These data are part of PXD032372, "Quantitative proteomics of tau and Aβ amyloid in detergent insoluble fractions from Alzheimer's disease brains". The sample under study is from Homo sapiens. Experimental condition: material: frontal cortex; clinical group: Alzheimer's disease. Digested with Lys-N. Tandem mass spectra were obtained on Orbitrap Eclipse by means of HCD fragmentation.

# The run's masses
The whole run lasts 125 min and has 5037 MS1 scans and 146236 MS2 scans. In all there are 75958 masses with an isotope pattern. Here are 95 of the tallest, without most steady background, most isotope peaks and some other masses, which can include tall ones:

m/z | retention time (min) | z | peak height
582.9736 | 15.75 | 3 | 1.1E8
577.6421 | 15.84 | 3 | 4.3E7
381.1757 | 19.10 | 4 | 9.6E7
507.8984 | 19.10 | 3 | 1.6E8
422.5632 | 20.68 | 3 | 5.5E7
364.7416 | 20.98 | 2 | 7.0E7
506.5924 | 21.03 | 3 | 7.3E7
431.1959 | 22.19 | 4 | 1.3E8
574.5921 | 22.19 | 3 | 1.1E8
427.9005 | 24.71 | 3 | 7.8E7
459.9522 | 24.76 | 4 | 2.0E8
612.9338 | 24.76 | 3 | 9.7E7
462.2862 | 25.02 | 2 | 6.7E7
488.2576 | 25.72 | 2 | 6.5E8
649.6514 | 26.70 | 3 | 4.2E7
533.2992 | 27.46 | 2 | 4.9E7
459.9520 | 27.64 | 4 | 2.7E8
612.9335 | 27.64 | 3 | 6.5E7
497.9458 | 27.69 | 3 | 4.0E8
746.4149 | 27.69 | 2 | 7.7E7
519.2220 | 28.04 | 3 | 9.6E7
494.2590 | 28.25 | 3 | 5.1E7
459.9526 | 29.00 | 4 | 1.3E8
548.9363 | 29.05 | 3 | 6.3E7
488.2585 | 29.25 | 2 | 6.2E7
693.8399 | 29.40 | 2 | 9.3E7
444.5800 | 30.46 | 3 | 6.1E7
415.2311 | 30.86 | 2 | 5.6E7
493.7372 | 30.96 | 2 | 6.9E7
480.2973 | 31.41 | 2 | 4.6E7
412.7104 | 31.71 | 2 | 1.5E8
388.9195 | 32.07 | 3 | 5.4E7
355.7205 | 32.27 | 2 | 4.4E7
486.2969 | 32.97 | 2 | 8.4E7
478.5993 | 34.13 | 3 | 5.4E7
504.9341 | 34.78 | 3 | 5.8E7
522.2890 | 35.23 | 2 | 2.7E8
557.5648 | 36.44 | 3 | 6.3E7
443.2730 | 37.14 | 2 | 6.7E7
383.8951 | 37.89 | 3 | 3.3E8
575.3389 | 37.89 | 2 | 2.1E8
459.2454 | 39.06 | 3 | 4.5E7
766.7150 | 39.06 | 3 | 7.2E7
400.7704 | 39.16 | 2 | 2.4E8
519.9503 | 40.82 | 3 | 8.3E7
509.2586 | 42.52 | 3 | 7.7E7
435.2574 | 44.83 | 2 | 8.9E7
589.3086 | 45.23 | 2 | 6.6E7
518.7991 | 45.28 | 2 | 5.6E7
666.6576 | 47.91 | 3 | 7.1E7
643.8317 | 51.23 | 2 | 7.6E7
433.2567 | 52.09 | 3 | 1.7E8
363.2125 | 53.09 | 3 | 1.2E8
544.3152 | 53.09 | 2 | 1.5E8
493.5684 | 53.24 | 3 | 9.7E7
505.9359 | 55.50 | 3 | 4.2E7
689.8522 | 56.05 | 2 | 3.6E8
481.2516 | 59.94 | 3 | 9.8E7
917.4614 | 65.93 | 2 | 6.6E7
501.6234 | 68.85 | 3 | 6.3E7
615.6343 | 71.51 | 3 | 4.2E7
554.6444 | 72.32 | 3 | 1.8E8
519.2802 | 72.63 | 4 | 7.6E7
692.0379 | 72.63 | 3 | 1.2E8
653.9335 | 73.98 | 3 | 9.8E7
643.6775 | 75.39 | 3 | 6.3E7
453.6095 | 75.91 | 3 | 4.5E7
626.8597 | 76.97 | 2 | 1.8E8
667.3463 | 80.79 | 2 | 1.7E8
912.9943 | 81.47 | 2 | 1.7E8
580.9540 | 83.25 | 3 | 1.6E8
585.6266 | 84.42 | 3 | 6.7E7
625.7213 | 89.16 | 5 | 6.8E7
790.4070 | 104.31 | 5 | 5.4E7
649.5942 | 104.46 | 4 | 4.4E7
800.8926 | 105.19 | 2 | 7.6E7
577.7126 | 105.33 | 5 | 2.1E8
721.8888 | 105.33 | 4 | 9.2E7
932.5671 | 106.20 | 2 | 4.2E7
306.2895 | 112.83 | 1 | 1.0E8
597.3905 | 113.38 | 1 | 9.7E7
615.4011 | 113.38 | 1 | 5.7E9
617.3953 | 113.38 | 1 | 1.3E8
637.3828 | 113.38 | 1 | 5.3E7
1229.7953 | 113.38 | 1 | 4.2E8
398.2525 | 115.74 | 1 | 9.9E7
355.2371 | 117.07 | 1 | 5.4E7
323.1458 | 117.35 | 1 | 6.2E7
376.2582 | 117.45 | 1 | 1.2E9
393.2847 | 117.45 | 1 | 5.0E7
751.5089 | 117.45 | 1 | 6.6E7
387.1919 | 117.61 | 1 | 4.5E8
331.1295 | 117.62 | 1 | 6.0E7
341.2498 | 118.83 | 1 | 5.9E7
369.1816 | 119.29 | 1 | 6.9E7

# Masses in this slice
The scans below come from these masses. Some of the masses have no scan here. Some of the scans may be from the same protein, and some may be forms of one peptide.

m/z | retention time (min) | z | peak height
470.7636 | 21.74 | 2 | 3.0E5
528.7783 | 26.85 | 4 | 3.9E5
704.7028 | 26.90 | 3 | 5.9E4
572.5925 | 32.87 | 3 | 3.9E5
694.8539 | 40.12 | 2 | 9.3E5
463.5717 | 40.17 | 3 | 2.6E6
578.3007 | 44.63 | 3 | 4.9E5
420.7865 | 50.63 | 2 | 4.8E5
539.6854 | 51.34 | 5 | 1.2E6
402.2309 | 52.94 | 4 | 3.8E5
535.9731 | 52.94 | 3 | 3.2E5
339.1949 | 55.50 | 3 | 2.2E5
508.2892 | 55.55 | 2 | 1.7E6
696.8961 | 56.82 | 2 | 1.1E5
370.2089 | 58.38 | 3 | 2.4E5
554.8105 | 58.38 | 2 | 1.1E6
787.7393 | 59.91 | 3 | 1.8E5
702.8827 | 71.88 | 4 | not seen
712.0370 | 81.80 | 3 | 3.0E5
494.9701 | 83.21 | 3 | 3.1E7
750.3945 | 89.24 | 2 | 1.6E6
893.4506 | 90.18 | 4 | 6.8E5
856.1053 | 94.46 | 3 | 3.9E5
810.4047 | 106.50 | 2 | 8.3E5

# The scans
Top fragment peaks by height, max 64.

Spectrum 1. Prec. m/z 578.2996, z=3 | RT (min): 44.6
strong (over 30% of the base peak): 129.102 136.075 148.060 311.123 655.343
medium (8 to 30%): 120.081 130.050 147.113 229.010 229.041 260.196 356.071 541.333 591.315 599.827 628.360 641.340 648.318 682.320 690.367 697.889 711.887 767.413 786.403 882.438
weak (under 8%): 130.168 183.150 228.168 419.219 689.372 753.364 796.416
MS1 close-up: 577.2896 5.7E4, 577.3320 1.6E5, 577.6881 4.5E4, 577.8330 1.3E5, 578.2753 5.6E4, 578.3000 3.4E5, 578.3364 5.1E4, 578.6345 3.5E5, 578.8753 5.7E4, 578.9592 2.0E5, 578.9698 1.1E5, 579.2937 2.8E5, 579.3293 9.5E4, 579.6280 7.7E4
Interpretation: KVEALSPGDRQQIYE
Confidence: firm
Source protein: Presequence protease, mitochondrial (PITRM1, Q5JRX3)
Fragment annotation: 130.050 y1-18, 136.075 imm Y, 148.060 y1, 228.168 b2, 311.123 y2, 541.333 b5, 591.315 b11(2+), 628.360 b6, 655.343 b12(2+), 682.320 internal-PGDRQQ, 711.887 b13(2+), 753.364 y13(2+)

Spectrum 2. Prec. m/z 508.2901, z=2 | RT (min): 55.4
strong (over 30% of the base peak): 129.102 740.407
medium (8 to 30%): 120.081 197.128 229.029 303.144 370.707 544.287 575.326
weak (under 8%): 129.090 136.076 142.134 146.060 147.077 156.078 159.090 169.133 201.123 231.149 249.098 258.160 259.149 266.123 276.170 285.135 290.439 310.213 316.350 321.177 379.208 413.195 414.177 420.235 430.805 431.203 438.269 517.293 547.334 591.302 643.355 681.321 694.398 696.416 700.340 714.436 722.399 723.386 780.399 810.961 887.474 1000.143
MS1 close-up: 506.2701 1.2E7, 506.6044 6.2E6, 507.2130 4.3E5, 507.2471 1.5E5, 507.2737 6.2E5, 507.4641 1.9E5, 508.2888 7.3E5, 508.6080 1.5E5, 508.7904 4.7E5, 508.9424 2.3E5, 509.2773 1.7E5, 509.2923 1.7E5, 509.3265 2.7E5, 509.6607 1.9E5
Interpretation: KFPVIQHF
Confidence: firm
Source protein: Serine/threonine-protein phosphatase 2A activator (PTPA, Q15257)
Fragment annotation: 120.081 imm F, 258.160 b2-18, 276.170 b2, 285.135 y2-18, 303.144 y2, 310.213 internal-PVI, 370.707 y6(2+), 379.208 internal-IQH, 413.195 y3-18, 414.177 y3-17, 431.203 y3, 438.269 internal-PVIQ, 544.287 y4, 575.326 internal-PVIQH, 643.355 y5, 723.386 y6-17, 740.407 y6, 887.474 y7

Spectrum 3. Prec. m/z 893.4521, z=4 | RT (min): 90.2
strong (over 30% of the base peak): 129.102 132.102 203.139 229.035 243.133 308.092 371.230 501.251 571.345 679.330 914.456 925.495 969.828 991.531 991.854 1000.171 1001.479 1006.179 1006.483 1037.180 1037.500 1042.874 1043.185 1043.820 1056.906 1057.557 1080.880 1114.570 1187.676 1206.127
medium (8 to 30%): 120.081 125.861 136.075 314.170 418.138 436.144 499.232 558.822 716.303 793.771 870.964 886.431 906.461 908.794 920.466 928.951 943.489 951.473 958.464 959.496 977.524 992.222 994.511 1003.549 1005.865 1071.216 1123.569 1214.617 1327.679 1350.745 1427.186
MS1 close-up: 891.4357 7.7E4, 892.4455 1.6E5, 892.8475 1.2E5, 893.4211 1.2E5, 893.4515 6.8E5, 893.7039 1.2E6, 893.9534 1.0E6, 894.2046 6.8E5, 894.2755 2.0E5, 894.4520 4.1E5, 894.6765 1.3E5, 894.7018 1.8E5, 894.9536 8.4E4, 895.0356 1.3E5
Interpretation: KELTVSNNDINEAGVRVLC[+57.0215]QGLKDSPC[+57.0215]QLEAL
Confidence: good
Source protein: Ribonuclease inhibitor (RNH1, P13489)
Fragment annotation: 132.102 y1, 203.139 y2, 314.170 y3-18, 371.230 b3, 499.232 internal-PC[+57.0215]QL, 501.251 b9(2+), 571.345 b5, 679.330 b12(2+), 870.964 b16(2+), 914.456 b25(3+), 920.466 b17(2+), 1000.171 b27(3+), 1001.479 b9, 1114.570 b10, 1123.569 b30(3+), 1206.127 b22(2+), 1327.679 b24(2+)

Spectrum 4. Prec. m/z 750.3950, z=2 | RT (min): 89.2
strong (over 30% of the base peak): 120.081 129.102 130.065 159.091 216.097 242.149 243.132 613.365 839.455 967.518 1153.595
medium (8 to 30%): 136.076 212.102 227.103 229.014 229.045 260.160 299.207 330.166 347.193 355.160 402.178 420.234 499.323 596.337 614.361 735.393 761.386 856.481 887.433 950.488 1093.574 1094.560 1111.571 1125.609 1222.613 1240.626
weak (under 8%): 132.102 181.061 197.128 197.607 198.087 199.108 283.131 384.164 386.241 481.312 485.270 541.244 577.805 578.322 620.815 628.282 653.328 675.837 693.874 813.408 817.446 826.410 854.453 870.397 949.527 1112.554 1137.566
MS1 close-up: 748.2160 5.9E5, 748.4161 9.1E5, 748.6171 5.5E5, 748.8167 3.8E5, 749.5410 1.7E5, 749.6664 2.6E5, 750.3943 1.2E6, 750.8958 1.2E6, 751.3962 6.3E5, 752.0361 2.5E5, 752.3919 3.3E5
Interpretation: KGISLNPEQWSQL
Confidence: firm
Source protein: Activated RNA polymerase II transcriptional coactivator p15 (SUB1, P53999)
Fragment annotation: 132.102 y1, 159.091 imm W, 198.087 internal-SQ-18, 199.108 internal-PE-28, 212.102 internal-NP, 216.097 internal-SQ, 227.103 internal-PE, 242.149 y2-18, 243.132 y2-17, 260.160 y2, 299.207 b3, 330.166 y3-17, 347.193 y3, 355.160 internal-PEQ, 384.164 internal-QWS-18, 386.241 b4, 402.178 internal-QWS, 420.234 b8(2+), 481.312 b5-18, 499.323 b5, 596.337 b6-17, 613.365 b6, 620.815 b11(2+), 675.837 b12-18(2+), 839.455 b8, 870.397 y7-17, 887.433 y7, 950.488 b9-17, 967.518 b9, 1125.609 a10, 1153.595 b10, 1222.613 b11-18, 1240.626 b11

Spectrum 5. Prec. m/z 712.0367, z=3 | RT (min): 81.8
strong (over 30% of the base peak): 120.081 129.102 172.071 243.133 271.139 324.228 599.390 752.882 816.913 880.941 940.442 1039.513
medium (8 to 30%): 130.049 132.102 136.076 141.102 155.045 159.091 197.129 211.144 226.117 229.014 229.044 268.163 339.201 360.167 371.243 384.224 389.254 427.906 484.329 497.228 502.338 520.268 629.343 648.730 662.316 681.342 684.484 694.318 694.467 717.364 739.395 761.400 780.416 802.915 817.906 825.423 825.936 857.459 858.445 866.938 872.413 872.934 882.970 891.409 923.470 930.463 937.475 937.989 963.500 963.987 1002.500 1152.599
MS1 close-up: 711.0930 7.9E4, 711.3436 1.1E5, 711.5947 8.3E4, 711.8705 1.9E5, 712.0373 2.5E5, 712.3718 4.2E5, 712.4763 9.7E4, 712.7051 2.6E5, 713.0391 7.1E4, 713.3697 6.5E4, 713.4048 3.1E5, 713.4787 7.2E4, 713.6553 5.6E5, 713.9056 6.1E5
Interpretation: KLGC[+57.0215]GLLDYREQAQQIEL
Confidence: good
Source protein: Presequence protease, mitochondrial (PITRM1, Q5JRX3)
Fragment annotation: 132.102 y1, 136.076 imm Y, 141.102 b3-18(2+), 243.133 y2-18, 629.343 b6, 717.364 b12(2+), 752.882 b13(2+), 816.913 b14(2+), 857.459 b8, 880.941 b15(2+), 937.475 b16(2+), 1002.500 b9-18

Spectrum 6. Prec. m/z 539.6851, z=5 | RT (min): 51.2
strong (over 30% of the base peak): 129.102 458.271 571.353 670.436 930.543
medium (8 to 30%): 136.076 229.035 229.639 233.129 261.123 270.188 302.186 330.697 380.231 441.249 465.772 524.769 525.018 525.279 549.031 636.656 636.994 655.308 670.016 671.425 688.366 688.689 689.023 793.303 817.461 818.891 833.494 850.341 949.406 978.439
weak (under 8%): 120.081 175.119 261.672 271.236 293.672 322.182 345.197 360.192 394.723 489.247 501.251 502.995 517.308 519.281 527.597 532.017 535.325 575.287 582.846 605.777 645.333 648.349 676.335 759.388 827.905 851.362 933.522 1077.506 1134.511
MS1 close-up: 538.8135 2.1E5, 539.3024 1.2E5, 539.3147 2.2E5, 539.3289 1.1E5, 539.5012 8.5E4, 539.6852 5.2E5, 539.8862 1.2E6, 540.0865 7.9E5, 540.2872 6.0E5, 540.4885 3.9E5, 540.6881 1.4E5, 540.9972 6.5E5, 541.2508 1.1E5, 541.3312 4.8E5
Interpretation: KKM[+15.9949]NLGVGAYRDDN[+0.9840]GKPYVLPSVR
Confidence: tentative
Not ruled out: KKM[+15.9949]N[+0.9840]LGVGAYRDDNGKPYVLPSVR (speculative)
Source protein: Aspartate aminotransferase, mitochondrial (GOT2, P00505), if the peptide is right
Fragment annotation, taking the likeliest candidate: 129.102 b2(2+), 136.076 imm Y, 175.119 y1, 229.639 y4(2+), 233.129 internal-PY-28, 261.123 internal-PY, 360.192 b10(3+), 441.249 y4-17, 458.271 y4, 465.772 y8(2+), 501.251 b4-17, 571.353 y5, 636.656 y17(3+), 636.994 y17(3+)+i, 688.689 y19(3+), 689.023 y19(3+)+i, 818.891 b15(2+), 833.494 y7, 930.543 y8

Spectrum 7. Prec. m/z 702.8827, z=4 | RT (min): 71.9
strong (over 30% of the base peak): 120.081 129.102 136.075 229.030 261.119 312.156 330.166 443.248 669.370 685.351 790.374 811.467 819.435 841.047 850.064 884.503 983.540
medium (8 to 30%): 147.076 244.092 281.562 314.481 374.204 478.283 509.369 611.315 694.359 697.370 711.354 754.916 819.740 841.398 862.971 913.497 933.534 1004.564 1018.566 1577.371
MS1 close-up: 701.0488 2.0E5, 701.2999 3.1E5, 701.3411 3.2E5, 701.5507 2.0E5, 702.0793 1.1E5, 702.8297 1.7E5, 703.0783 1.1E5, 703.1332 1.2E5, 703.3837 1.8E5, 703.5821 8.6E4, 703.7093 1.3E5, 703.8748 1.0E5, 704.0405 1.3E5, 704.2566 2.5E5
Interpretation: KDGRISVAGVTSSNVGYLAHAIHQVTK
Confidence: good
Source protein: Aspartate aminotransferase, mitochondrial (GOT2, P00505)
Fragment annotation: 129.102 y1-18, 136.075 imm Y, 669.370 y12(2+), 819.435 y15(2+), 862.971 y16(2+), 884.503 b9, 913.497 y17(2+), 933.534 y8, 1004.564 y9

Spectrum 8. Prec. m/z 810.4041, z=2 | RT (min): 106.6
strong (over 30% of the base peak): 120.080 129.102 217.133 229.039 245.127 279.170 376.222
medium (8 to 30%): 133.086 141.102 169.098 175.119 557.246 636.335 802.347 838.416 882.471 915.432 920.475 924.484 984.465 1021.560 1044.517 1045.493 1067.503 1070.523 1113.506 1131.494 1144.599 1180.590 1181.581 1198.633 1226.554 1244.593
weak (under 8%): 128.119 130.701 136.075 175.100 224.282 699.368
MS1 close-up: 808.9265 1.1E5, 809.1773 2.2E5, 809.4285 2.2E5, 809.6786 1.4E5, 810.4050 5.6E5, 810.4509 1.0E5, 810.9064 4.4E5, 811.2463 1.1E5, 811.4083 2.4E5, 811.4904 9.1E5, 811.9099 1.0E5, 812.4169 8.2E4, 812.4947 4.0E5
Interpretation: KM[+15.9949]YESFIESLPFL
Confidence: good
Source protein: cAMP-dependent protein kinase type II-beta regulatory subunit (PRKAR2B, P31323)
Fragment annotation: 120.080 imm F, 136.075 imm Y, 217.133 internal-PF-28, 245.127 internal-PF, 279.170 y2, 376.222 y3, 557.246 b9-18(2+), 802.347 b6, 915.432 b7, 1067.503 b9-64, 1113.506 b9-18, 1131.494 b9, 1180.590 b10-64, 1226.554 b10-18, 1244.593 b10

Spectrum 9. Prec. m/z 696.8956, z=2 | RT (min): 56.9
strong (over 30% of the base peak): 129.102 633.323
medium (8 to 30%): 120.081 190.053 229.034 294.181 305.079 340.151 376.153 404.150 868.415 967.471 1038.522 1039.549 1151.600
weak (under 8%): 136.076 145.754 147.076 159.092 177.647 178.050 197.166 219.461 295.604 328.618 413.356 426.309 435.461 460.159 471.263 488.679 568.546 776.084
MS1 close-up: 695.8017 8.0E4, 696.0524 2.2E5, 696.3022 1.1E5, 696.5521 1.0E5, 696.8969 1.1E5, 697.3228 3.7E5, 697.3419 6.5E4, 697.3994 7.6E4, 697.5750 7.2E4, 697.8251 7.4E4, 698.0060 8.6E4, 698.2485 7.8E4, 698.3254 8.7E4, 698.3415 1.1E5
Interpretation: KLLAVSDRYLGTG
Confidence: good
Source protein: Presequence protease, mitochondrial (PITRM1, Q5JRX3)
Fragment annotation: 136.076 imm Y, 426.309 b4, 868.415 y8, 967.471 y9, 1038.522 y10, 1151.600 y11

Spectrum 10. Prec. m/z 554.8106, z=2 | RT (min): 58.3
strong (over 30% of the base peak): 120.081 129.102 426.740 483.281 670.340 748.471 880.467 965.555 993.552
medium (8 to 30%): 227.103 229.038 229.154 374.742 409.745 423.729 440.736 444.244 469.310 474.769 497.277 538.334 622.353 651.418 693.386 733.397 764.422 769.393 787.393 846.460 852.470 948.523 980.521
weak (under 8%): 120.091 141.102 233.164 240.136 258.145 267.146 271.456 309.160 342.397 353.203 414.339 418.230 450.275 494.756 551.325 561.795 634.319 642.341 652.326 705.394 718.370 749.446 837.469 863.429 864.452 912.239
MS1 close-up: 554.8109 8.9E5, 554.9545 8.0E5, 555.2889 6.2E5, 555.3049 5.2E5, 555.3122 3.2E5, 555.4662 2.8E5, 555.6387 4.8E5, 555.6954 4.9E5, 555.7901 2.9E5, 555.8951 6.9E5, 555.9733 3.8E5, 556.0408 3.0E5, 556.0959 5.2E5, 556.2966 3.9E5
Interpretation: KFSRDVFLP
Confidence: good
Source protein: Aspartate aminotransferase, mitochondrial (GOT2, P00505)
Fragment annotation: 120.081 imm F, 229.154 y2, 309.160 b5-17(2+), 440.736 b7(2+), 497.277 b8(2+), 733.397 b6, 852.470 a7, 863.429 b7-17, 880.467 b7, 965.555 a8, 980.521 y8, 993.552 b8

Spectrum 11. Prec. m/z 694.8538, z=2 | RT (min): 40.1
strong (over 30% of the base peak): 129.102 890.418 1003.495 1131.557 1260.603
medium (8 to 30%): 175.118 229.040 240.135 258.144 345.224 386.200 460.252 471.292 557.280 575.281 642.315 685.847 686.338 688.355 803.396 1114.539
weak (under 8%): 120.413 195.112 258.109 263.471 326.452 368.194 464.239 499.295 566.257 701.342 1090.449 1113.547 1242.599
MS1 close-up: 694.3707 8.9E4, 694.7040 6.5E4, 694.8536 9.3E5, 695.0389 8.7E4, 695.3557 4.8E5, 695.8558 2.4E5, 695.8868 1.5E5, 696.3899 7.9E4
Interpretation: KEQISDIDDAVR
Confidence: firm
Source protein: Activated RNA polymerase II transcriptional coactivator p15 (SUB1, P53999)
Fragment annotation: 175.118 y1, 240.135 b2-18, 258.109 internal-EQ, 258.144 b2, 345.224 y3, 368.194 b3-18, 386.200 b3, 460.252 y4, 471.292 a4, 499.295 b4, 557.280 y10-18(2+), 575.281 y5, 685.847 precursor-18(2+), 686.338 precursor-17(2+), 688.355 y6, 701.342 b6, 803.396 y7, 890.418 y8, 1003.495 y9, 1113.547 y10-18, 1114.539 y10-17, 1131.557 y10, 1242.599 y11-18, 1260.603 y11

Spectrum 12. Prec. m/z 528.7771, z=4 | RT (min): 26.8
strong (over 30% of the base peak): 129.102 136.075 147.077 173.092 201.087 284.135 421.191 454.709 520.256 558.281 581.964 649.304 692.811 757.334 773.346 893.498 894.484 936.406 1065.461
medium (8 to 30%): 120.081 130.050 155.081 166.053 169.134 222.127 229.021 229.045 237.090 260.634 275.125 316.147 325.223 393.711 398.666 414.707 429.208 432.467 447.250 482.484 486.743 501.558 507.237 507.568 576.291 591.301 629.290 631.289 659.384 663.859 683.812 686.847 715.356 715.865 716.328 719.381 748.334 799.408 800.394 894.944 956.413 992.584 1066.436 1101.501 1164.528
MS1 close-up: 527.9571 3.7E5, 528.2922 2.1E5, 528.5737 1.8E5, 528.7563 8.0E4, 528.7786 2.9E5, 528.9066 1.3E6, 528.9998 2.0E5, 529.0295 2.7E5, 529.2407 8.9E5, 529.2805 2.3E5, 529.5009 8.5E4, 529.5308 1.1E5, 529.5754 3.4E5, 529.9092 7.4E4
Interpretation: KPVPSSSGGDAHVPHGSQVIR
Confidence: good
Source protein: Presequence protease, mitochondrial (PITRM1, Q5JRX3)
Fragment annotation: 325.223 b3, 447.250 y8(2+), 659.384 y6, 686.847 y13(2+), 715.356 y14(2+), 893.498 y8

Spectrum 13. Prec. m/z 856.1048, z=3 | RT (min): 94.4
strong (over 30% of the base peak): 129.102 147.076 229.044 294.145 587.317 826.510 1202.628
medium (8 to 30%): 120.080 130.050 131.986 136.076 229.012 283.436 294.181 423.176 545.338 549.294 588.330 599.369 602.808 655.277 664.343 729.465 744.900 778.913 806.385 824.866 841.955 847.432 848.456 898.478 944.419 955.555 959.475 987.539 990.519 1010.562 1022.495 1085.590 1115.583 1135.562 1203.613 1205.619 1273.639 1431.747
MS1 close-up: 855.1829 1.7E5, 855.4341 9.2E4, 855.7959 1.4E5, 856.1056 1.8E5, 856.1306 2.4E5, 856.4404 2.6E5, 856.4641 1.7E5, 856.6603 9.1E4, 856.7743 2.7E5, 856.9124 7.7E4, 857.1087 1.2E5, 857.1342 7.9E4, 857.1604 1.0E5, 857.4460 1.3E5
Interpretation: KLQLEYC[+57.0215]SLSAASC[+57.0215]EPLASVLRA
Confidence: good
Source protein: Ribonuclease inhibitor (RNH1, P13489)
Fragment annotation: 136.076 imm Y, 545.338 y5, 549.294 y10-18(2+), 602.808 b10-18(2+), 664.343 y13-17(2+), 729.465 y7, 806.385 b14(2+), 826.510 y8, 955.555 y9, 1022.495 b8, 1115.583 y10, 1135.562 b9, 1202.628 y11, 1273.639 y12, 1431.747 y14

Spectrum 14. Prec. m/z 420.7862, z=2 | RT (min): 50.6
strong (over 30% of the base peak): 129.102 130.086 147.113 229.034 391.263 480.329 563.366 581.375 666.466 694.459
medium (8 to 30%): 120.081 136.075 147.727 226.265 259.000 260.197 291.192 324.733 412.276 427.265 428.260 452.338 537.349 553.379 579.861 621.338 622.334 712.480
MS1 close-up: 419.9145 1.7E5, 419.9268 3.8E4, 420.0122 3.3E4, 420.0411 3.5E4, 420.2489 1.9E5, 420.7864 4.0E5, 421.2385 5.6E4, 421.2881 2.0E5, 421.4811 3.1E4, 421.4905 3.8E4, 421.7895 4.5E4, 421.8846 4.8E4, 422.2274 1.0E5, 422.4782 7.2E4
Interpretation: KPKNLLK
Confidence: tentative
Source protein: Transcription factor SOX-14 (SOX14, O95416), if the peptide is right
Fragment annotation: 129.102 y1-18, 130.086 y1-17, 147.113 y1, 260.197 y2, 291.192 b5(2+), 412.276 precursor-17(2+), 553.379 a5, 563.366 b5-18, 581.375 b5, 666.466 a6, 694.459 b6, 712.480 y6

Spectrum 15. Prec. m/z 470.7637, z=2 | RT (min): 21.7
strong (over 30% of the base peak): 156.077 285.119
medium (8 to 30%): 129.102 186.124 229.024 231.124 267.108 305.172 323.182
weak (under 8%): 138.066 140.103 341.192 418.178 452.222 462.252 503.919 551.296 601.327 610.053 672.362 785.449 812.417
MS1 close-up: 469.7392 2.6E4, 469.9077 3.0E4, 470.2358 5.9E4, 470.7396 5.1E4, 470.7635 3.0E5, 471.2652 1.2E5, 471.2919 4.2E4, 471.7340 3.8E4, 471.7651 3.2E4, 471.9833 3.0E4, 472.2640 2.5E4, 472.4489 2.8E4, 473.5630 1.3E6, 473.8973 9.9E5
Interpretation: KGQSSLALH
Confidence: firm
Source protein: Ras-related protein Ral-B (RALB, P11234)
Fragment annotation: 138.066 y1-18, 156.077 y1, 186.124 b2, 305.172 y6-18(2+), 462.252 precursor-17(2+), 601.327 b6, 672.362 b7, 785.449 b8, 812.417 y8

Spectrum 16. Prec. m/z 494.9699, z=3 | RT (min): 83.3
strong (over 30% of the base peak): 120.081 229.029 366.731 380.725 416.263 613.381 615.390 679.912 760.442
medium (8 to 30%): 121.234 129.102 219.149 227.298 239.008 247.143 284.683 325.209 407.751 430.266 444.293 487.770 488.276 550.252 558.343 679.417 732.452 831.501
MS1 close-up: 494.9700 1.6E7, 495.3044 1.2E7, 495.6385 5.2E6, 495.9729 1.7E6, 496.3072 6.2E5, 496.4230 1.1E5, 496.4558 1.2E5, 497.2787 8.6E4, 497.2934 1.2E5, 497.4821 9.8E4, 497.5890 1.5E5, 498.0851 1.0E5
Interpretation: unknown

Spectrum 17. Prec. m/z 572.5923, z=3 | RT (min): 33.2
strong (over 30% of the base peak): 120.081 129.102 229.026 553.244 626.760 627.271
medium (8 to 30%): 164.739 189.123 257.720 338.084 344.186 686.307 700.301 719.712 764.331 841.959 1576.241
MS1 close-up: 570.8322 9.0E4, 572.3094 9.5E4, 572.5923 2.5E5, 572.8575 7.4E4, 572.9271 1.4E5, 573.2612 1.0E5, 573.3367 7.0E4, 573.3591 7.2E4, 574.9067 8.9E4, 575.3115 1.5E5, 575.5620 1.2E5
Interpretation: KQSSSSRDDNM[+15.9949]FQIG
Confidence: good
Source protein: Activated RNA polymerase II transcriptional coactivator p15 (SUB1, P53999)
Fragment annotation: 120.081 b2-18(2+), 189.123 y2, 344.186 b3, 553.244 b10(2+), 626.760 b11(2+), 700.301 b12(2+), 764.331 b13(2+)

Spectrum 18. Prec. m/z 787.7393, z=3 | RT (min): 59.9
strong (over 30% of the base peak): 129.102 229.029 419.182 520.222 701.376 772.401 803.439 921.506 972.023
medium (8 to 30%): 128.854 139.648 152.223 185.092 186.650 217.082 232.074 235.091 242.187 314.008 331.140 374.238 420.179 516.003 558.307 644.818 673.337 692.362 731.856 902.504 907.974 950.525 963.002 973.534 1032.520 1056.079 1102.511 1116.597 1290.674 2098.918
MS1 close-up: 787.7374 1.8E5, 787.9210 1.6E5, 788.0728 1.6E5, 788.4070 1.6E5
Interpretation: KLLGSGYGGLTGGSSRGPPVTPSSE
Confidence: tentative
Source protein: CLIP-associating protein 1 (CLASP1, Q7Z460), if the peptide is right
Fragment annotation: 217.082 y2-18, 235.091 y2, 242.187 b2, 419.182 y4, 520.222 y5, 921.506 b20(2+), 963.002 b21-18(2+), 972.023 b21(2+)

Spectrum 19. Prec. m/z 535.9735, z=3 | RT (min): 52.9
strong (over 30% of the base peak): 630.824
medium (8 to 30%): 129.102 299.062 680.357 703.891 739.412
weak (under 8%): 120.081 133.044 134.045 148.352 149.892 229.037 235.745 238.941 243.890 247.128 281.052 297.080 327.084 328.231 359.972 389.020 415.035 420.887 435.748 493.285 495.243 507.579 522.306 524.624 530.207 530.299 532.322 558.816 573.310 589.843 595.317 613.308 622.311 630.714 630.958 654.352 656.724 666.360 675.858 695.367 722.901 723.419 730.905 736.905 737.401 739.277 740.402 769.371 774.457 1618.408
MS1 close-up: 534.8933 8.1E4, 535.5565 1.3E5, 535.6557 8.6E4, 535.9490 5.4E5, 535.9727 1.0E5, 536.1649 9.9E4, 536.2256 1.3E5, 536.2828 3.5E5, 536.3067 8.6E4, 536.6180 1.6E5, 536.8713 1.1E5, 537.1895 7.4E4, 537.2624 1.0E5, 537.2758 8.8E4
Interpretation: KAVEDFLRSIGRSK
Confidence: good
Source protein: Presequence protease, mitochondrial (PITRM1, Q5JRX3)
Fragment annotation: 120.081 imm F, 129.102 y1-18, 530.299 precursor-17(3+), 532.322 y9(2+), 589.843 y10(2+), 654.352 y11(2+), 695.367 y12-17(2+), 703.891 y12(2+), 730.905 y13-17(2+), 739.412 y13(2+)

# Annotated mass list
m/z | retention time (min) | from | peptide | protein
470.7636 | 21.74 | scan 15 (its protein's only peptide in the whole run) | KGQSSLALH | RALB (rests on one peptide)
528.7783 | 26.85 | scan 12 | KPVPSSSGGDAHVPHGSQVIR | PITRM1
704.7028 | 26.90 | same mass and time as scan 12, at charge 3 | KPVPSSSGGDAHVPHGSQVIR | PITRM1
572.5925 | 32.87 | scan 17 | KQSSSSRDDNM[+15.9949]FQIG | SUB1
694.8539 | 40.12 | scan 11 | KEQISDIDDAVR | SUB1
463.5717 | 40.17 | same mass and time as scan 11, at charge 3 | KEQISDIDDAVR | SUB1
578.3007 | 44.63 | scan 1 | KVEALSPGDRQQIYE | PITRM1
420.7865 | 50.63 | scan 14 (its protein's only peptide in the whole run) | KPKNLLK (only a guess) | SOX14, if the peptide is right (rests on one peptide)
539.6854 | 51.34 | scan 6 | KKM[+15.9949]NLGVGAYRDDN[+0.9840]GKPYVLPSVR (uncertain) | GOT2, if the peptide is right
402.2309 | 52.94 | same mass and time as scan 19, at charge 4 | KAVEDFLRSIGRSK | PITRM1
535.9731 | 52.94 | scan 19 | KAVEDFLRSIGRSK | PITRM1
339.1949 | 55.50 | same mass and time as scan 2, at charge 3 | KFPVIQHF | PTPA
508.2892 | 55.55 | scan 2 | KFPVIQHF | PTPA
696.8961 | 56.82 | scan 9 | KLLAVSDRYLGTG | PITRM1
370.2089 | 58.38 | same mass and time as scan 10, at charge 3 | KFSRDVFLP | GOT2
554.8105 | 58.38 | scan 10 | KFSRDVFLP | GOT2
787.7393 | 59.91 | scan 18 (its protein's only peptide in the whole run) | KLLGSGYGGLTGGSSRGPPVTPSSE (uncertain) | CLASP1, if the peptide is right (rests on one peptide)
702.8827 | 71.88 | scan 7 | KDGRISVAGVTSSNVGYLAHAIHQVTK | GOT2
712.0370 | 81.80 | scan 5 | KLGC[+57.0215]GLLDYREQAQQIEL | PITRM1
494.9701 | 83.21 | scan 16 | unknown | -
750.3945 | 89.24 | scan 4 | KGISLNPEQWSQL | SUB1
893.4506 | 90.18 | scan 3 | KELTVSNNDINEAGVRVLC[+57.0215]QGLKDSPC[+57.0215]QLEAL | RNH1
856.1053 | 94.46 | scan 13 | KLQLEYC[+57.0215]SLSAASC[+57.0215]EPLASVLRA | RNH1
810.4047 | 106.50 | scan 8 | KM[+15.9949]YESFIESLPFL | PRKAR2B

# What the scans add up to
- Scans 1, 5, 9, 12 and 19: 5 peptides of Presequence protease, mitochondrial (PITRM1, Q5JRX3). These scans cover residues 525-539, 624-641, 794-807, 820-840 and 1000-1012 of its 1037 residues.
- Scans 3 and 13: 2 peptides of Ribonuclease inhibitor (RNH1, P13489). These scans cover residues 146-168 and 173-204 of its 461 residues.
- Scans 4, 11 and 17: 3 peptides of Activated RNA polymerase II transcriptional coactivator p15 (SUB1, P53999). These scans cover residues 53-67 and 101-125 of its 127 residues.
- Scans 7 and 10: 2 peptides of Aspartate aminotransferase, mitochondrial (GOT2, P00505). These scans cover residues 150-158 and 404-430 of its 430 residues. Scan 6 may belong here too.